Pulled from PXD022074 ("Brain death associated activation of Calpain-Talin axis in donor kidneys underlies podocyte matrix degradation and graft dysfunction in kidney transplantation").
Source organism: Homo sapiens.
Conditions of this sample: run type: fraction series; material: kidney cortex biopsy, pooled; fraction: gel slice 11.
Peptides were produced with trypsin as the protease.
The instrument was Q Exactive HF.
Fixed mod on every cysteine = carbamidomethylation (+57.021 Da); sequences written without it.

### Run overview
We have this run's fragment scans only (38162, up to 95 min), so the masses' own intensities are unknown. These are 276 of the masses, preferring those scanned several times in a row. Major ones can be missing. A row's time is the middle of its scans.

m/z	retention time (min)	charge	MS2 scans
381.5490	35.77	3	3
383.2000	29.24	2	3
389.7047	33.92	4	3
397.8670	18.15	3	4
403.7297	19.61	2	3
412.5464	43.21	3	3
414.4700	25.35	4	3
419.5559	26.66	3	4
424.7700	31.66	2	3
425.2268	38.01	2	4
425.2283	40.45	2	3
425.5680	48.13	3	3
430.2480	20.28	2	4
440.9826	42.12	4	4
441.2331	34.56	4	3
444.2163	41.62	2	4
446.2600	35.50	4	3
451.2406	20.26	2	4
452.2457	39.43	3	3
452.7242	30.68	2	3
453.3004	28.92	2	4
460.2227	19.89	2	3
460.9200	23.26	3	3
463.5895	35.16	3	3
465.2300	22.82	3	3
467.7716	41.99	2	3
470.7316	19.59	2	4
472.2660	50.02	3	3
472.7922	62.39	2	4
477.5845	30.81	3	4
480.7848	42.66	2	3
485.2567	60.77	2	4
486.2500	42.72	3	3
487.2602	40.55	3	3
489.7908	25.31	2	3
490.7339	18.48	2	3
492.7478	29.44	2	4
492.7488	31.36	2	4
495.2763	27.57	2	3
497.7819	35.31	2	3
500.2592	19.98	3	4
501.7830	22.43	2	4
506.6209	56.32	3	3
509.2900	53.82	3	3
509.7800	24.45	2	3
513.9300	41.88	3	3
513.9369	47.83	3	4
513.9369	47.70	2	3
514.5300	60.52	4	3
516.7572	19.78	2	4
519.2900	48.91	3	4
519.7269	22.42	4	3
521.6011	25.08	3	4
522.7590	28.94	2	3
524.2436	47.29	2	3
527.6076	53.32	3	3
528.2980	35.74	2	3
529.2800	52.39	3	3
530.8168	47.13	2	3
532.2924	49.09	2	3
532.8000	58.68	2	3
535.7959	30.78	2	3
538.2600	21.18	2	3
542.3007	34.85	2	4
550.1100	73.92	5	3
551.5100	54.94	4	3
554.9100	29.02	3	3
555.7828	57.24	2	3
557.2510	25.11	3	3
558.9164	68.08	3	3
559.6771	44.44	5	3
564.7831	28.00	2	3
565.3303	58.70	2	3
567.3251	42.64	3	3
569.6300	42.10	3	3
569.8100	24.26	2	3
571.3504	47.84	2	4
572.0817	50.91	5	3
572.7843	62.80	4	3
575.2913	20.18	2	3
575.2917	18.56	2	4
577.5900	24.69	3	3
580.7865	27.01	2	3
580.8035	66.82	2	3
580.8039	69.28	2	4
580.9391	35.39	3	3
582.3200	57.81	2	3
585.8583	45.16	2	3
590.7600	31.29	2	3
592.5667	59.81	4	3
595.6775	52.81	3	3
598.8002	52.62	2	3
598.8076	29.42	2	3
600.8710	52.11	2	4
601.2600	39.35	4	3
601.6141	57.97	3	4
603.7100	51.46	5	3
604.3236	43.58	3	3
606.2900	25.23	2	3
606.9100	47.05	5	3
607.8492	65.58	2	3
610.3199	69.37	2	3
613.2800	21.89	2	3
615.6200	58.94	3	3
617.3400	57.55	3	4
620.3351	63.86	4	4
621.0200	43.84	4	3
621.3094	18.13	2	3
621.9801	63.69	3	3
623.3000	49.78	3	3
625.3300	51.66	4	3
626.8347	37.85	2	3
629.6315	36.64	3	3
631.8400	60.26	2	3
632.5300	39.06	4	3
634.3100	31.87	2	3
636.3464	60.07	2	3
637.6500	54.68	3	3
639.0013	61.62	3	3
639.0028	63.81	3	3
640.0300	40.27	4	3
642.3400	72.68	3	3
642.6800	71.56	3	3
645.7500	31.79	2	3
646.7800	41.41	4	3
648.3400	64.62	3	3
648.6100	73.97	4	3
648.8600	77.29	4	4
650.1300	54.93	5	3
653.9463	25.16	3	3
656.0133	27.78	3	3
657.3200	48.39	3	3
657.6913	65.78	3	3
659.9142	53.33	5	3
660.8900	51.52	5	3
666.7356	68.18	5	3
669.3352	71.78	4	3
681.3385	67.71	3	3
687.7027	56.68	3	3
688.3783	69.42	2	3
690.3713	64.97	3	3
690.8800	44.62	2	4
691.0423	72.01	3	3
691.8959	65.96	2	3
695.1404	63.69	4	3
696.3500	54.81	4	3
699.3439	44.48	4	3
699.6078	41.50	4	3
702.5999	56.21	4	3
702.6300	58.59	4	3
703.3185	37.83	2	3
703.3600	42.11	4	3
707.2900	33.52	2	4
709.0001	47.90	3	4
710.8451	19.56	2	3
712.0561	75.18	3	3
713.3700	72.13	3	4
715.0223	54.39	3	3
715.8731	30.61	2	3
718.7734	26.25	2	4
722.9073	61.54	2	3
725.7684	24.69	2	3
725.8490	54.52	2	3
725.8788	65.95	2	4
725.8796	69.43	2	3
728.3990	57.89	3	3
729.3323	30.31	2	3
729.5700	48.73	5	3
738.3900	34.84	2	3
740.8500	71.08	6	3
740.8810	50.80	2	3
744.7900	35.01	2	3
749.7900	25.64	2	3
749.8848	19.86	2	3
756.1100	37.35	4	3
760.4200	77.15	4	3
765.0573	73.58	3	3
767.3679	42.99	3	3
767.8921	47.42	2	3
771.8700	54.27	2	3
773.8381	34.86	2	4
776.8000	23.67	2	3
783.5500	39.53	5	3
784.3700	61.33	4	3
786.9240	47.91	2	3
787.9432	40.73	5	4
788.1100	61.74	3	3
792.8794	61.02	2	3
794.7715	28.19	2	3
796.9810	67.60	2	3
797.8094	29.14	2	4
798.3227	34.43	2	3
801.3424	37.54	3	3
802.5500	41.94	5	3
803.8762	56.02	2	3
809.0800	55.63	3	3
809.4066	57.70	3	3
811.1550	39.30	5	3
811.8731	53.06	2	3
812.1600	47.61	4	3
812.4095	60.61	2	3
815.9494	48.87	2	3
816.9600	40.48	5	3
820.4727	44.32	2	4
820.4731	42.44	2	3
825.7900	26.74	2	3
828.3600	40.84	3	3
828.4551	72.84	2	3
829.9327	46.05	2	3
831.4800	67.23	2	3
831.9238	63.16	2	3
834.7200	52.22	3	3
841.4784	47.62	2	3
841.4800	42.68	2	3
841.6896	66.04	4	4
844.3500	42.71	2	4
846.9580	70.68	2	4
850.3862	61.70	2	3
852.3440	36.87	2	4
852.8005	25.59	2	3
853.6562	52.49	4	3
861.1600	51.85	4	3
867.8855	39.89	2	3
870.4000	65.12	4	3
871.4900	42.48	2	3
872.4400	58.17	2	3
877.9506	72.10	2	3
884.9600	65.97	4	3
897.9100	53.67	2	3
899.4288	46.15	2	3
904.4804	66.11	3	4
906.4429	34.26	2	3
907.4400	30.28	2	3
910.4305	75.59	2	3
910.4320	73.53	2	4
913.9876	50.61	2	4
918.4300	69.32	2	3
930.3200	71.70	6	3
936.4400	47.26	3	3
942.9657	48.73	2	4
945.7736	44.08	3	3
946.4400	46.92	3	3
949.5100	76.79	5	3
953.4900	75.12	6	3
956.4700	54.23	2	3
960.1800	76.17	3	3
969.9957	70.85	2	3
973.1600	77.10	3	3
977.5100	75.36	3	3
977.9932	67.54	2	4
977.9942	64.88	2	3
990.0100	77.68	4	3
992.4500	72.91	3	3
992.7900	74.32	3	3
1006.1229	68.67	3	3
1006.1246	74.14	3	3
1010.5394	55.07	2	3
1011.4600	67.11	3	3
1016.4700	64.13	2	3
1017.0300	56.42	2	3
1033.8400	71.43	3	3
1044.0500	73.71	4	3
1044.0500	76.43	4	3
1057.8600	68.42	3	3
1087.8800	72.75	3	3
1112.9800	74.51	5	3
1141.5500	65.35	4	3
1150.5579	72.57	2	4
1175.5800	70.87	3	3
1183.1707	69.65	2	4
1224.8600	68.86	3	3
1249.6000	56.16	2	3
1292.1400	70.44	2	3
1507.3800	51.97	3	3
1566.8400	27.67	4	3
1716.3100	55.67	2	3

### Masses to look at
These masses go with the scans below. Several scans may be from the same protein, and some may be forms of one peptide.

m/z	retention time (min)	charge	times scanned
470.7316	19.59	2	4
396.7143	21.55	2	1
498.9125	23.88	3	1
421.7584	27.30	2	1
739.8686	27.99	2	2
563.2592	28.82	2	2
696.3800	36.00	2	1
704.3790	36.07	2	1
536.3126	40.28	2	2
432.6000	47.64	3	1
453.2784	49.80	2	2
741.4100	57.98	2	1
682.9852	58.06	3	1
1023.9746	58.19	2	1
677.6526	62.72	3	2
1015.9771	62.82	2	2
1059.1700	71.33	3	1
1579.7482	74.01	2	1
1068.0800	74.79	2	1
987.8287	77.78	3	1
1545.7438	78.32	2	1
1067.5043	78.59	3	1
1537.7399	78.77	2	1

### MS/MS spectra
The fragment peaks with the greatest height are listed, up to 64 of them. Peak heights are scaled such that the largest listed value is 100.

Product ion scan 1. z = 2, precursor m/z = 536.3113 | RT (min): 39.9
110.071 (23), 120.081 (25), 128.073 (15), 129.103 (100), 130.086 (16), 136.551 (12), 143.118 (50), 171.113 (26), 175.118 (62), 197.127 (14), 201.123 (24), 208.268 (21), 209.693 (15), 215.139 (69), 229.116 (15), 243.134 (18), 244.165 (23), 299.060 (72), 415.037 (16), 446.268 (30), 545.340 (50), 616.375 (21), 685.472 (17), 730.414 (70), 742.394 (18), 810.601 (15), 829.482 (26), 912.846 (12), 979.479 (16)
Peak assignments: 730.414 [y7]; 215.139 [a2]; 175.118 [y1]; 545.340 [y5]; 446.268 [y4]; 829.482 [y8]; 616.375 [y6]; 243.134 [b2]
Peptide call: ELVNAVATVR [secure, 99%]
From: Ankyrin repeat domain-containing protein SOWAHC (SOWAHC, Q53LP3)

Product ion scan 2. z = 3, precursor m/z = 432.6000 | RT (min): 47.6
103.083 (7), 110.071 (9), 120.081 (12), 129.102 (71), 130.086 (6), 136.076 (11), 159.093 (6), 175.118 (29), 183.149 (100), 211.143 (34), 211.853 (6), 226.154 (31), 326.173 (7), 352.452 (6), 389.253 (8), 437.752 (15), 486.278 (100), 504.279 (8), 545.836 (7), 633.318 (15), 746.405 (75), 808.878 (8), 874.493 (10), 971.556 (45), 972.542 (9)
Peak assignments: 486.278 [y8^2+]; 183.149 [a2]; 746.405 [y6]; 971.556 [y8]; 211.143 [b2]; 226.154 [internal PK]; 175.118 [y1]; 633.318 [y5]; 437.752 [y7^2+]; 874.493 [y7]; 504.279 [y4]; 389.253 [y3]
Peptide call: LPIPKLEDTIR via the M+1 peak [secure, 99%]
From: Carnitine O-palmitoyltransferase 2, mitochondrial (CPT2, P23786)

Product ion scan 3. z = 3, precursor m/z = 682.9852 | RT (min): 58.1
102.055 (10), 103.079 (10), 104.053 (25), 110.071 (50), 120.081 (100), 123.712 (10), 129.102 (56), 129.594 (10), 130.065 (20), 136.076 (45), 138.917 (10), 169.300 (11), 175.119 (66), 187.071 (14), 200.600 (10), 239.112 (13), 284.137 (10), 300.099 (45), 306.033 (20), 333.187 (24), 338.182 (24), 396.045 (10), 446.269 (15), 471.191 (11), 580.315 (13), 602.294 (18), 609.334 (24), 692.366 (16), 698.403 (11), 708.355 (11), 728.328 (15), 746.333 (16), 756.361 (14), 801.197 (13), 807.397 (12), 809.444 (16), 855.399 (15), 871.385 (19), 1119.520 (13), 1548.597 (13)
Peak assignments: 120.081 [imm F]; 175.119 [y1]; 110.071 [imm H]; 136.076 [imm Y]; 104.053 [imm M]; 609.334 [y5]; 333.187 [y3]; 871.385 [y7]; 602.294 [b5]; 746.333 [b7]; 692.366 [y6-CH4SO]; 728.328 [b7-H2O]; 446.269 [y4]; 756.361 [y6]; 239.112 [b2]; 807.397 [y7-CH4SO]; 471.191 [b4-H2O]; 284.137 [internal PW]
Peptide call: HTSYISGPWFDM[Oxidation]YLSAR [secure, 99%]
From: Carnitine O-palmitoyltransferase 2, mitochondrial (CPT2, P23786)

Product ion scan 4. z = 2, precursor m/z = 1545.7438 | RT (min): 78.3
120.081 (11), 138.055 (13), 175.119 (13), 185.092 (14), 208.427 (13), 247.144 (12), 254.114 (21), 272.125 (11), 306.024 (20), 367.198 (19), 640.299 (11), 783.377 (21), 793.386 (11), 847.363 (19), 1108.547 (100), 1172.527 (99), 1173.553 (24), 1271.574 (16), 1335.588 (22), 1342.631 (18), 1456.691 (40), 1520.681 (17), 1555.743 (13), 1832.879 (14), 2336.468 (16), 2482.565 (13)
Peak assignments: 1172.527 [y9]; 1335.588 [y10]; 254.114 [internal PSS-H2O]; 783.377 [y6-CH4SO]; 847.363 [y6]; 1342.631 [y11-CH4SO]; 1520.681 [y12]; 175.119 [y1]; 1555.743 [y13-CH4SO]; 247.144 [b2]; 120.081 [imm F]; 272.125 [internal PSS]
Peptide call: FVPSSLSWYGAYLVNAYPLDM[Oxidation]SQYFR [uncertain, 60%]
From: Carnitine O-palmitoyltransferase 2, mitochondrial (CPT2, P23786), if the peptide is right

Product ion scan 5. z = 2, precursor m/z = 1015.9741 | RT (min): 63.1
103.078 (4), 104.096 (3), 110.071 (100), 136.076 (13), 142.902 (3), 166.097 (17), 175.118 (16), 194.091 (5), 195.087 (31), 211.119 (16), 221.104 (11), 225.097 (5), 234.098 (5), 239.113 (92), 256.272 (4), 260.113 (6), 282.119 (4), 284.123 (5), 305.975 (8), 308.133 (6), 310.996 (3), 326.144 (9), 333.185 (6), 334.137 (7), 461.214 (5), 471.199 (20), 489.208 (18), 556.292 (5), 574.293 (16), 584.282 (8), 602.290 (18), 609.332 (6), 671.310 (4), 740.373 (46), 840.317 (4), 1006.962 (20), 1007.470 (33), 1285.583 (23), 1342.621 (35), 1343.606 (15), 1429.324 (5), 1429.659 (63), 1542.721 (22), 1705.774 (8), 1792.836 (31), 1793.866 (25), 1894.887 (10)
Against scan 3, the neutral mass is about 16.00 Da lighter. Shared peaks include scan 3's b2, b5, y1, y3 and y5. Shifted by that mass: that scan's y6 to 740.373.
Peak assignments: 110.071 [imm H]; 239.113 [b2]; 1429.659 [y12]; 740.373 [y6]; 1342.621 [y11]; 1007.470 [precursor-NH3^2+]; 1792.836 [y15]; 1285.583 [y10]; 1542.721 [y13]; 1006.962 [precursor-H2O^2+]; 471.199 [b4-H2O]; 489.208 [b4]; 602.290 [b5]; 175.118 [y1]; 574.293 [a5]; 211.119 [a2]; 136.076 [imm Y]; 221.104 [b2-H2O]; 326.144 [b3]; 584.282 [b5-H2O]; 609.332 [y5]; 333.185 [y3]; 308.133 [b3-H2O]; 461.214 [a4]; 671.310 [b6-H2O]
Peptide call: HTSYISGPWFDMYLSAR [secure, 99%]
From: Carnitine O-palmitoyltransferase 2, mitochondrial (CPT2, P23786)

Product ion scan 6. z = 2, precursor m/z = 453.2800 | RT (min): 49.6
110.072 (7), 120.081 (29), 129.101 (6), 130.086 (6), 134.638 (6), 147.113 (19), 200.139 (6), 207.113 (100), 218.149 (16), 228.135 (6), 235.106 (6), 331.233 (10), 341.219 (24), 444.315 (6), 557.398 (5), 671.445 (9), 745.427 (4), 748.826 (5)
Peak assignments: 207.113 [a2]; 120.081 [imm F]; 341.219 [internal NLI]; 147.113 [y1]; 218.149 [y2]; 331.233 [y3]; 671.445 [y6]; 444.315 [y4]; 228.135 [internal NL]; 235.106 [b2]; 200.139 [y2-H2O]; 130.086 [y1-NH3]; 129.101 [y1-H2O]; 557.398 [y5]
Peptide call: SFNLIIAK [probable, 90%]
From: Carnitine O-palmitoyltransferase 2, mitochondrial (CPT2, P23786)

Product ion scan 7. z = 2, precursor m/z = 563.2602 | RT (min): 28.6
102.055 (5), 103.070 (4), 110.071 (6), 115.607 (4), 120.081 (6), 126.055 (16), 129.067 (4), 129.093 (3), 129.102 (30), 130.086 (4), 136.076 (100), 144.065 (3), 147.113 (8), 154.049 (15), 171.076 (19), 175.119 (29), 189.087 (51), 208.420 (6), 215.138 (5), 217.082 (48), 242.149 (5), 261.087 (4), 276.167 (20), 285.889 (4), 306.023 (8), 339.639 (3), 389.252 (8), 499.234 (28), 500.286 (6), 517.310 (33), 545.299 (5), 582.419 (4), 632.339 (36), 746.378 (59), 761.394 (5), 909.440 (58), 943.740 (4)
Peak assignments: 136.076 [imm Y]; 746.378 [y6]; 909.440 [y7]; 189.087 [a2]; 217.082 [b2]; 632.339 [y5]; 517.310 [y4]; 175.119 [y1]; 276.167 [y2]; 389.252 [y3]; 500.286 [y4-NH3]; 102.055 [imm E]; 242.149 [internal QL]; 215.138 [internal LT]
Peptide call: SEYNDQLTR [secure, 99%]
From: Carnitine O-palmitoyltransferase 2, mitochondrial (CPT2, P23786)

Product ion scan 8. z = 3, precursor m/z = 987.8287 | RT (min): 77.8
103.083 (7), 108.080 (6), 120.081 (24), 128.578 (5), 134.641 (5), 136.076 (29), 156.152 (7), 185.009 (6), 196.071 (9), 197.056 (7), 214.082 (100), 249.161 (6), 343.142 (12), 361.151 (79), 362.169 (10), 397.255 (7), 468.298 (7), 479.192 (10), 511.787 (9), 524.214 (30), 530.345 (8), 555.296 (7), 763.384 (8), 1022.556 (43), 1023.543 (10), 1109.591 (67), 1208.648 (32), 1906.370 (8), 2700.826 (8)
Peak assignments: 214.082 [b2]; 361.151 [b3]; 1109.591 [y10]; 1022.556 [y9]; 1208.648 [y11]; 524.214 [b4]; 136.076 [imm Y]; 120.081 [imm F]; 343.142 [b3-H2O]; 362.169 [internal FDV]; 1023.543 [y19-NH3^2+]; 511.787 [y9^2+]; 196.071 [b2-H2O]; 468.298 [y4]; 555.296 [y10^2+]; 397.255 [y3]; 197.056 [b2-NH3]
Peptide call: [Acetyl]-GNFYIFDVLDQDGNIVSPSEIQAHLK [outside chance, 35%]
From: Carnitine O-palmitoyltransferase 2, mitochondrial (CPT2, P23786), if the peptide is right

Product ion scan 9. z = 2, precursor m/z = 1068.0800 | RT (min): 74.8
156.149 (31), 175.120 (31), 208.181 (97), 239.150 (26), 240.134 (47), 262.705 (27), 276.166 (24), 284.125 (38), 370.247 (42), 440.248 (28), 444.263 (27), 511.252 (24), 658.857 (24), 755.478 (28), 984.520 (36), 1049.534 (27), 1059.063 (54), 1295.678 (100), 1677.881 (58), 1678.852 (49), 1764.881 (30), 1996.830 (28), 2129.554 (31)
Peak assignments: 1295.678 [y11]; 1677.881 [y15]; 1059.063 [precursor-NH3^2+]; 240.134 [b2-NH3]; 370.247 [b3]; 284.125 [internal PDA]; 175.120 [y1]; 1764.881 [y16]; 440.248 [b4-NH3]; 239.150 [b2-H2O]
Peptide call: QKLSPDAVAQLAFQMAFLR via the M+1 peak [uncertain, 60%]
From: Carnitine O-palmitoyltransferase 2, mitochondrial (CPT2, P23786), if the peptide is right

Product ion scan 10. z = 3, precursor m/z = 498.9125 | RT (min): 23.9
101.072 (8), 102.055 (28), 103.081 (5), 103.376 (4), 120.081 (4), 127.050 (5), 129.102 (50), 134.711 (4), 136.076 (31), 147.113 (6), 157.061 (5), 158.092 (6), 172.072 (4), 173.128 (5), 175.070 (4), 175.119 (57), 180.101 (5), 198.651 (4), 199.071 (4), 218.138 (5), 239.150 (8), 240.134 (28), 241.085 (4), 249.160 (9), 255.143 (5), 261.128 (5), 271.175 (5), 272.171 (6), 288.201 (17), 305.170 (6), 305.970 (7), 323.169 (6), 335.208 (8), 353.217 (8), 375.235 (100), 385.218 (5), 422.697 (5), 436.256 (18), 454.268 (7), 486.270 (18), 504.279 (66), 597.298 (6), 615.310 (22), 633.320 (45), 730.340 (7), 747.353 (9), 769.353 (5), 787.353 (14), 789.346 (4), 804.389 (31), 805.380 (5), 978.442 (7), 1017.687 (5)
Peak assignments: 375.235 [y3]; 504.279 [y4]; 175.119 [y1]; 633.320 [y5]; 804.389 [y7]; 102.055 [imm E]; 240.134 [b2-NH3]; 615.310 [y5-H2O]; 486.270 [y4-H2O]; 288.201 [y2]; 787.353 [y7-NH3]; 747.353 [y6]; 239.150 [b2-H2O]; 353.217 [b3-NH3]; 101.072 [a1]; 978.442 [y9]; 730.340 [y6-NH3]; 158.092 [y1-NH3]; 422.697 [b8-H2O^2+]; 261.128 [internal LM[Oxidation]]; 157.061 [internal SS-H2O]; 271.175 [y2-NH3]; 175.070 [internal SS]; 172.072 [internal GN]; 120.081 [b2-H2O^2+]
Peptide call: QKLM[Oxidation]SSGNEESLR [secure, 99%]
From: Carnitine O-palmitoyltransferase 2, mitochondrial (CPT2, P23786)

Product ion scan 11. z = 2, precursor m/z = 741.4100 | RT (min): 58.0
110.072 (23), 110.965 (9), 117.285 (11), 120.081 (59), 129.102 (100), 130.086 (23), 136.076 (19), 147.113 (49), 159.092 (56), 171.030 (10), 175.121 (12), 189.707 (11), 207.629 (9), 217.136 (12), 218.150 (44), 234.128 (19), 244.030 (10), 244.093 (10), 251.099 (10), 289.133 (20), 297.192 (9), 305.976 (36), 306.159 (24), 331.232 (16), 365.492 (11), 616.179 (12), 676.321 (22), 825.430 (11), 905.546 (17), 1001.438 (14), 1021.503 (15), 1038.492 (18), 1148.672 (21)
Against scan 6, the neutral mass is about 576.26 Da heavier. Recurring here: that scan's y1, y2 and y3.
Peak assignments: 129.102 [y1-H2O]; 120.081 [imm F]; 159.092 [imm W]; 147.113 [y1]; 218.150 [y2]; 306.159 [a2]; 130.086 [y1-NH3]; 1148.672 [y10]; 1038.492 [b8]; 905.546 [y8]; 331.232 [y3]
Peptide call: WFDKSFNLIIAK [secure, 99%]
From: Carnitine O-palmitoyltransferase 2, mitochondrial (CPT2, P23786)

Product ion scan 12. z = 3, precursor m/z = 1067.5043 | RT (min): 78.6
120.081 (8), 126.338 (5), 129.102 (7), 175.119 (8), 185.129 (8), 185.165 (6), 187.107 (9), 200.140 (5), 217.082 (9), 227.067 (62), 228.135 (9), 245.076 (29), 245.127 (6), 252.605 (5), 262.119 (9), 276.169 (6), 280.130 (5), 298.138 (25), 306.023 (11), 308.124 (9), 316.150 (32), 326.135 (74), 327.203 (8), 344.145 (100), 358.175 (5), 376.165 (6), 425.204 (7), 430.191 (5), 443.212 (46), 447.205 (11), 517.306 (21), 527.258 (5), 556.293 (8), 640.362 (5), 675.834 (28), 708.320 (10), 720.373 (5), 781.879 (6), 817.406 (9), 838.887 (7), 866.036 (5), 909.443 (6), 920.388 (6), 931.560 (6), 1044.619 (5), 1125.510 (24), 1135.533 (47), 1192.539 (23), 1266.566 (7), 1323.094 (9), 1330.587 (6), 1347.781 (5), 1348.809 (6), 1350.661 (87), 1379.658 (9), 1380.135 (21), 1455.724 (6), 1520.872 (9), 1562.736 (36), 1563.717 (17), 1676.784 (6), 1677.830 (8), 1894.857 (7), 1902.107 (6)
Relative to scan 7, the neutral mass is about 2074.99 Da heavier. Shared peaks include that scan's y1, y2, y4 and y7.
Peak assignments: 344.145 [b3]; 1350.661 [y11]; 326.135 [b3-H2O]; 227.067 [b2-H2O]; 1135.533 [y19^2+]; 443.212 [b4]; 1562.736 [y13]; 316.150 [a3]; 245.076 [b2]; 675.834 [y11^2+]; 1125.510 [y9]; 1192.539 [y20^2+]; 517.306 [y4]; 447.205 [internal PFMA]; 228.135 [internal LN]; 187.107 [internal SV]; 817.406 [b7]; 1379.658 [y23^2+]; 262.119 [internal NF]; 1323.094 [y22^2+]; 217.082 [a2]; 120.081 [imm F]; 327.203 [internal VLN]; 175.119 [y1]; 556.293 [b5]; 425.204 [b4-H2O]; 838.887 [y14^2+]; 1894.857 [y16]; 245.127 [internal PF]; 276.169 [y2]; 1676.784 [y14]; 376.165 [internal PFM]; 909.443 [y7]; 781.879 [y13^2+]; 200.140 [internal LN-CO]
Peptide call: [Acetyl]-DSVVLNFNPFMAFNPDPKSEYNDQLTR [probable, 85%]
From: Carnitine O-palmitoyltransferase 2, mitochondrial (CPT2, P23786)

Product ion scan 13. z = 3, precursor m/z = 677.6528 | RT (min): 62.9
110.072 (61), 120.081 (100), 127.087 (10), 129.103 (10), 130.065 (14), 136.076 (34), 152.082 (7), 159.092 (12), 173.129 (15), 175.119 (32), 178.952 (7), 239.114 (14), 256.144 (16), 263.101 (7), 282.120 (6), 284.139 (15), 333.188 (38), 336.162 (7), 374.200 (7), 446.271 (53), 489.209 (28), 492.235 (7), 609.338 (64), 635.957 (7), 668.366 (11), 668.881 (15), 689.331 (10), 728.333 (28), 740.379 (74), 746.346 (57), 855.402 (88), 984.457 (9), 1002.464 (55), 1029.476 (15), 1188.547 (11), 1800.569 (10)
Same neutral mass as scan 5, in a different charge state and at about the same time. Shared peaks include scan 5's b2, b4, y1, y3, y5 and y6.
Peak assignments: 120.081 [imm F]; 855.402 [y7]; 740.379 [y6]; 609.338 [y5]; 110.072 [imm H]; 746.346 [b7]; 1002.464 [y8]; 446.271 [y4]; 333.188 [y3]; 136.076 [imm Y]; 175.119 [y1]; 728.333 [b7-H2O]; 489.209 [b4]; 256.144 [internal PW-CO]; 1029.476 [b9]; 284.139 [internal PW]; 239.114 [b2]; 159.092 [imm W]; 1188.547 [y9]; 689.331 [b6]; 984.457 [y8-H2O]; 336.162 [b6-H2O^2+]; 263.101 [internal FD]
Peptide call: HTSYISGPWFDMYLSAR [secure, 99%]
From: Carnitine O-palmitoyltransferase 2, mitochondrial (CPT2, P23786)

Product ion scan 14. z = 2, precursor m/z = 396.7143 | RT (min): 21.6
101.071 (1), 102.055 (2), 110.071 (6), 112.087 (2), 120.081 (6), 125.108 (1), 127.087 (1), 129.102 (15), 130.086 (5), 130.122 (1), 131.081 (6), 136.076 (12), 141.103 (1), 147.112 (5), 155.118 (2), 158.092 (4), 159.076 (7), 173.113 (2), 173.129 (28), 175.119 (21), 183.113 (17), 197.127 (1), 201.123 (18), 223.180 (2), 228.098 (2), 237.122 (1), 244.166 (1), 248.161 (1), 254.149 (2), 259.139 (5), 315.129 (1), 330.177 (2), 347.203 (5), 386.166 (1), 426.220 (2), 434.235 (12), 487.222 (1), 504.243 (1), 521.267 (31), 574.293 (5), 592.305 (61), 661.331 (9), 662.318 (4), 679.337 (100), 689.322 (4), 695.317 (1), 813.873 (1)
Peak assignments: 679.337 [y7]; 592.305 [y6]; 521.267 [y5]; 173.129 [a2]; 175.119 [y1]; 201.123 [b2]; 183.113 [b2-H2O]; 434.235 [y4]; 661.331 [y7-H2O]; 159.076 [internal SA]; 131.081 [internal SA-CO]; 574.293 [y6-H2O]; 259.139 [y2-NH3]; 347.203 [y3]; 158.092 [y1-NH3]; 330.177 [y3-NH3]; 112.087 [imm R-NH3]; 254.149 [b3-H2O]; 504.243 [y5-NH3]; 244.166 [a3]
Peptide call: ISASSATR [secure, 99%]
From: Paxillin (PXN, P49023)

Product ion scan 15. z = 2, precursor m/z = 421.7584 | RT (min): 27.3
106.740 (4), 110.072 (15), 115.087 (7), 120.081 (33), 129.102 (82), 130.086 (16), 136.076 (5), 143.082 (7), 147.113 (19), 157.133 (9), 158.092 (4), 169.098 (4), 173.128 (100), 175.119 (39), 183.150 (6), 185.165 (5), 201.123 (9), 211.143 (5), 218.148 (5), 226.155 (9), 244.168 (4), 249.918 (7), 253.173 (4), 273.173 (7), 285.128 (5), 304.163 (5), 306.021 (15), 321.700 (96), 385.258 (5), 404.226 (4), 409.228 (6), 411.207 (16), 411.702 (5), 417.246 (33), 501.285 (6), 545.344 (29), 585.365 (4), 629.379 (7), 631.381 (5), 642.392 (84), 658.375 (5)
Peak assignments: 173.128 [a2]; 321.700 [y5^2+]; 642.392 [y5]; 175.119 [y1]; 417.246 [y3]; 545.344 [y4]; 226.155 [internal PK]; 201.123 [b2]; 273.173 [y4^2+]; 183.150 [internal LP-CO]; 211.143 [internal LP]; 304.163 [y2]; 158.092 [y1-NH3]
Peptide call: SLPKIER [secure, 98%]
From: Serine/threonine-protein kinase A-Raf (ARAF, P10398)

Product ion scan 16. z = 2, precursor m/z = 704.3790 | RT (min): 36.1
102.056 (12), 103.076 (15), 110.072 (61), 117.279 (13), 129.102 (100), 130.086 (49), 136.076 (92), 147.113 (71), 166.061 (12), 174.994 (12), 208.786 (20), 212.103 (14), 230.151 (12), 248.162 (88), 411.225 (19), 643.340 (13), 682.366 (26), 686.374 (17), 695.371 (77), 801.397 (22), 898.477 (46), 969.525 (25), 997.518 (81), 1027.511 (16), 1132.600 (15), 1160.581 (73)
Peak assignments: 129.102 [y1-H2O]; 136.076 [imm Y]; 248.162 [y2]; 997.518 [b9]; 695.371 [precursor-H2O^2+]; 1160.581 [b10]; 147.113 [y1]; 130.086 [y1-NH3]; 898.477 [b8]; 411.225 [y3]; 1132.600 [a10]; 643.340 [b5]; 230.151 [y2-H2O]; 102.056 [imm E]
Peptide call: [Acetyl]-TETIRPASVYTK [uncertain, 40%]
From: Carnitine O-palmitoyltransferase 2, mitochondrial (CPT2, P23786), if the peptide is right

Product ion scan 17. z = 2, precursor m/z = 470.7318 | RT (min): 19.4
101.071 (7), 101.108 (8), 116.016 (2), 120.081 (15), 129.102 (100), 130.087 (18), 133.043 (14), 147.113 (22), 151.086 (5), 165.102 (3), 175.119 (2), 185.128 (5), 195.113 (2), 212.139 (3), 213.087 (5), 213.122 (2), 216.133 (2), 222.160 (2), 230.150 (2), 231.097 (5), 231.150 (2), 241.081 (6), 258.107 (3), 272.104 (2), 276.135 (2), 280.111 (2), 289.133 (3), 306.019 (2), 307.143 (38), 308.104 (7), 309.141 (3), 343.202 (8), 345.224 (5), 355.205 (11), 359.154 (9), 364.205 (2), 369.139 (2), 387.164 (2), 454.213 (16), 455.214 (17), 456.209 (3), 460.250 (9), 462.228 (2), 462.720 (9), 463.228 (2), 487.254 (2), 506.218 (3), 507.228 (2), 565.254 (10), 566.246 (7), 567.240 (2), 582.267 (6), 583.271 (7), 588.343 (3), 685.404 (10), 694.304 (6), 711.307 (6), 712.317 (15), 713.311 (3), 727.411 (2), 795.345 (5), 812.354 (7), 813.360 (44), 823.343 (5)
Peak assignments: 129.102 [y1-H2O]; 307.143 [y2]; 147.113 [y1]; 130.087 [y1-NH3]; 454.213 [y3]; 120.081 [imm F]; 133.043 [imm C(cam)]; 565.254 [y4-NH3]; 359.154 [internal TEQ]; 101.108 [a1]; 101.071 [imm Q]; 812.354 [y6]; 711.307 [y5]; 582.267 [y4]; 795.345 [y6-NH3]; 212.139 [b2-H2O]; 289.133 [y2-H2O]; 213.122 [b2-NH3]; 487.254 [b4]; 230.150 [b2]
Peptide call: KTEQFCK [secure, 99%]
From: Carnitine O-palmitoyltransferase 2, mitochondrial (CPT2, P23786)

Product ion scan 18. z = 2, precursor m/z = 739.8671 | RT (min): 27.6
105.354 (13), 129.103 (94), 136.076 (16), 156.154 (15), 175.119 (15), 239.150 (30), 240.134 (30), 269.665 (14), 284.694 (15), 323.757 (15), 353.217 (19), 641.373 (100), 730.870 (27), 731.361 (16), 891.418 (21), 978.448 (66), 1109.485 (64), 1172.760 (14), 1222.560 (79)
Peak assignments: 1222.560 [y11]; 978.448 [y9]; 1109.485 [y10]; 239.150 [b2-H2O]; 240.134 [b2-NH3]; 730.870 [precursor-H2O^2+]; 891.418 [y8]; 353.217 [b3-NH3]; 731.361 [precursor-NH3^2+]; 175.119 [y1]
Peptide call: QKLMSSGNEESLR [probable, 90%]
From: Carnitine O-palmitoyltransferase 2, mitochondrial (CPT2, P23786)

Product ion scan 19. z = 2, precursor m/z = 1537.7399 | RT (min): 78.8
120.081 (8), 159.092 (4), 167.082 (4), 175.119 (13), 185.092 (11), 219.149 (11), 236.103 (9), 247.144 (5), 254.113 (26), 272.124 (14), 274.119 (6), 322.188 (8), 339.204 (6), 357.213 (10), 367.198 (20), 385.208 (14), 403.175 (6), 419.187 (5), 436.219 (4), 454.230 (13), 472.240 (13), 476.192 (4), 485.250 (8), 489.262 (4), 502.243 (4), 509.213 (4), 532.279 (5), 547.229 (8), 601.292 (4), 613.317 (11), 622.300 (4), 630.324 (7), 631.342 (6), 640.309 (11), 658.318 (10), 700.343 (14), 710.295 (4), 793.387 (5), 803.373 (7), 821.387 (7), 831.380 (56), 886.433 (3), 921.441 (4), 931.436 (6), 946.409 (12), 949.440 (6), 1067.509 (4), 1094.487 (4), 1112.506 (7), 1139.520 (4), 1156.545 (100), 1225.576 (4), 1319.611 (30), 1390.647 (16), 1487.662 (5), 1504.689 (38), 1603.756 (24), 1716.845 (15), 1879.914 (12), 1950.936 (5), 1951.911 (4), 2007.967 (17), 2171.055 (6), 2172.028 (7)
Peak assignments: 1156.545 [y9]; 831.380 [y6]; 1504.689 [y12]; 1319.611 [y10]; 254.113 [internal PSS-H2O]; 1603.756 [y13]; 2007.967 [y17]; 1390.647 [y11]; 1716.845 [y14]; 385.208 [internal PSSL]; 700.343 [y5]; 272.124 [internal PSS]; 175.119 [y1]; 472.240 [internal PSSLS]; 1879.914 [y15]; 946.409 [y7]; 219.149 [a2]; 185.092 [internal PS]; 613.317 [y4]; 658.318 [internal PSSLSW]; 485.250 [y3]; 322.188 [y2]; 120.081 [imm F]; 274.119 [internal SW]; 631.342 [b6]; 247.144 [b2]; 1950.936 [y16]; 1487.662 [y12-NH3]; 167.082 [internal PS-H2O]; 159.092 [imm W]; 1139.520 [y9-NH3]; 1067.509 [b9]
Peptide call: FVPSSLSWYGAYLVNAYPLDMSQYFR [secure, 99%]
From: Carnitine O-palmitoyltransferase 2, mitochondrial (CPT2, P23786)

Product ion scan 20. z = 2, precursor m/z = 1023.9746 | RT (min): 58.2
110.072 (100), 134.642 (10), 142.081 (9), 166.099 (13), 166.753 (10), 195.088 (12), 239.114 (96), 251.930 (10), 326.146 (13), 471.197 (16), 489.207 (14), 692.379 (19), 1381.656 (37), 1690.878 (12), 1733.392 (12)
Against scan 5, the neutral mass is about 16.00 Da heavier. Shared peaks include scan 5's b2, b3 and b4.
Peak assignments: 110.072 [imm H]; 239.114 [b2]; 1381.656 [y12-CH4SO]; 471.197 [b4-H2O]; 489.207 [b4]; 326.146 [b3]
Peptide call: HTSYISGPWFDM[Oxidation]YLSAR [uncertain, 60%]
From: Carnitine O-palmitoyltransferase 2, mitochondrial (CPT2, P23786), if the peptide is right

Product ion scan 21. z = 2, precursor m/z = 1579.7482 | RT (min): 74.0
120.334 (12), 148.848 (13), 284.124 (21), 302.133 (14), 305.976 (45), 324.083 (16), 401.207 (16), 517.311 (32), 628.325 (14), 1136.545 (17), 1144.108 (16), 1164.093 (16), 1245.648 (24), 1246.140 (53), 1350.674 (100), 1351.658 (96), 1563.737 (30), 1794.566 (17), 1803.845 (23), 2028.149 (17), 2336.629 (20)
Relative to scan 12, the neutral mass is about 42.01 Da lighter. The peaks in common include scan 12's y4 and y11. Moved by the same mass: scan 12's b3 to 302.133, b4 to 401.207.
Peak assignments: 1350.674 [y11]; 517.311 [y4]; 284.124 [b3-H2O]; 401.207 [b4]; 302.133 [b3]; 628.325 [b6]
Peptide call: DSVVLNFNPFMAFNPDPKSEYNDQLTR [uncertain, 60%]
From: Carnitine O-palmitoyltransferase 2, mitochondrial (CPT2, P23786), if the peptide is right

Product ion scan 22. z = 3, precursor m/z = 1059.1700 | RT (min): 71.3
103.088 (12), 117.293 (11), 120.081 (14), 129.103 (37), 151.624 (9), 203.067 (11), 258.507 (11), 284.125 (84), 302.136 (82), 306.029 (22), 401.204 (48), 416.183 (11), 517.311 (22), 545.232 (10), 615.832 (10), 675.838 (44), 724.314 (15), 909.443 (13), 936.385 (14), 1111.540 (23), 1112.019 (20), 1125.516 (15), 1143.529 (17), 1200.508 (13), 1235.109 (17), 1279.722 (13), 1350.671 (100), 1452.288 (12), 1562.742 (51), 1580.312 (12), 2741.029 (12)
Peak assignments: 1350.671 [y11]; 284.125 [b3-H2O]; 302.136 [b3]; 1562.742 [y13]; 401.204 [b4]; 675.838 [y11^2+]; 517.311 [y4]; 1143.529 [y19^2+]; 1125.516 [y9]; 724.314 [internal PFM[Oxidation]AFN]; 120.081 [imm F]; 909.443 [y7]; 203.067 [b2]
Peptide call: DSVVLNFNPFM[Oxidation]AFNPDPKSEYNDQLTR via the M+1 peak [favoured, 75%] / DSVVLNFN[Deamidated]PFM[Oxidation]AFNPDPKSEYNDQLTR [outside chance, 5%] / DSVVLN[Deamidated]FNPFM[Oxidation]AFNPDPKSEYNDQLTR [outside chance, 5%]
From: Carnitine O-palmitoyltransferase 2, mitochondrial (CPT2, P23786)

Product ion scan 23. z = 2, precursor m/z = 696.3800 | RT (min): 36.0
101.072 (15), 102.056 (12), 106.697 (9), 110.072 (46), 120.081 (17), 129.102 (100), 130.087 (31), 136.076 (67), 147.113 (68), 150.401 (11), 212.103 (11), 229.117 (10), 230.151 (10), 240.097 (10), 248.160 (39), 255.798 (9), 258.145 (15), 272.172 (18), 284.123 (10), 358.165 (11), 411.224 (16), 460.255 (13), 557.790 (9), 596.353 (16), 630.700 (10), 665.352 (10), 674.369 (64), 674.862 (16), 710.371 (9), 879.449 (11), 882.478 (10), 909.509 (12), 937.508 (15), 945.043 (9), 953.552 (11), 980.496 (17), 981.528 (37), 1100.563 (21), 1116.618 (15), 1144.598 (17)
Peak assignments: 129.102 [y1-H2O]; 147.113 [y1]; 136.076 [imm Y]; 248.160 [y2]; 981.528 [b9]; 130.087 [y1-NH3]; 1144.598 [b10]; 411.224 [y3]; 258.145 [internal ASV]; 102.056 [imm E]; 358.165 [b3]; 230.151 [y2-H2O]; 882.478 [b8]; 229.117 [a2]
Peptide call: [Delta:H(2)C(2)]-TETIRPASVYTK [uncertain, 40%]
From: Carnitine O-palmitoyltransferase 2, mitochondrial (CPT2, P23786), if the peptide is right

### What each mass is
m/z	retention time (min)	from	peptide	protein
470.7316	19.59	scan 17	KTEQFCK	CPT2
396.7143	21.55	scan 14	ISASSATR	PXN
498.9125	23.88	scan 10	QKLM[Oxidation]SSGNEESLR	CPT2
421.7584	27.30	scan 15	SLPKIER	ARAF
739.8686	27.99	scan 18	QKLMSSGNEESLR	CPT2
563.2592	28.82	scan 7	SEYNDQLTR	CPT2
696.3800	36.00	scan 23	[Delta:H(2)C(2)]-TETIRPASVYTK (only a guess)	CPT2, if the peptide is right
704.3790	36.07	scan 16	[Acetyl]-TETIRPASVYTK (only a guess)	CPT2, if the peptide is right
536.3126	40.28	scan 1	ELVNAVATVR	SOWAHC
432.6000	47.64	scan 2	LPIPKLEDTIR via the M+1 peak	CPT2
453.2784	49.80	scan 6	SFNLIIAK	CPT2
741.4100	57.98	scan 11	WFDKSFNLIIAK	CPT2
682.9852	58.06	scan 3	HTSYISGPWFDM[Oxidation]YLSAR	CPT2
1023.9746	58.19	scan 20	HTSYISGPWFDM[Oxidation]YLSAR (uncertain)	CPT2, if the peptide is right
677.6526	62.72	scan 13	HTSYISGPWFDMYLSAR	CPT2
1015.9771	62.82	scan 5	HTSYISGPWFDMYLSAR	CPT2
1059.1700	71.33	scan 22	DSVVLNFNPFM[Oxidation]AFNPDPKSEYNDQLTR via the M+1 peak (uncertain)	CPT2
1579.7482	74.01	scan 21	DSVVLNFNPFMAFNPDPKSEYNDQLTR (uncertain)	CPT2, if the peptide is right
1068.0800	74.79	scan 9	QKLSPDAVAQLAFQMAFLR via the M+1 peak (uncertain)	CPT2, if the peptide is right
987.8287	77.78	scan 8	[Acetyl]-GNFYIFDVLDQDGNIVSPSEIQAHLK (only a guess)	CPT2, if the peptide is right
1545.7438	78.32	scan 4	FVPSSLSWYGAYLVNAYPLDM[Oxidation]SQYFR (uncertain)	CPT2, if the peptide is right
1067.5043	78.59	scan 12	[Acetyl]-DSVVLNFNPFMAFNPDPKSEYNDQLTR	CPT2
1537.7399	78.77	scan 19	FVPSSLSWYGAYLVNAYPLDMSQYFR	CPT2

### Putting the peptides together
- Scans 2, 3, 5, 6, 7, 10, 11, 12, 13, 17, 18, 19 and 22: 9 peptides of Carnitine O-palmitoyltransferase 2, mitochondrial (CPT2, P23786). These scans cover residues 52-62, 79-85, 108-151, 194-219, 304-316 and 351-362 of its 658 residues. Scans 4, 8, 9, 16, 20, 21 and 23 may belong here too.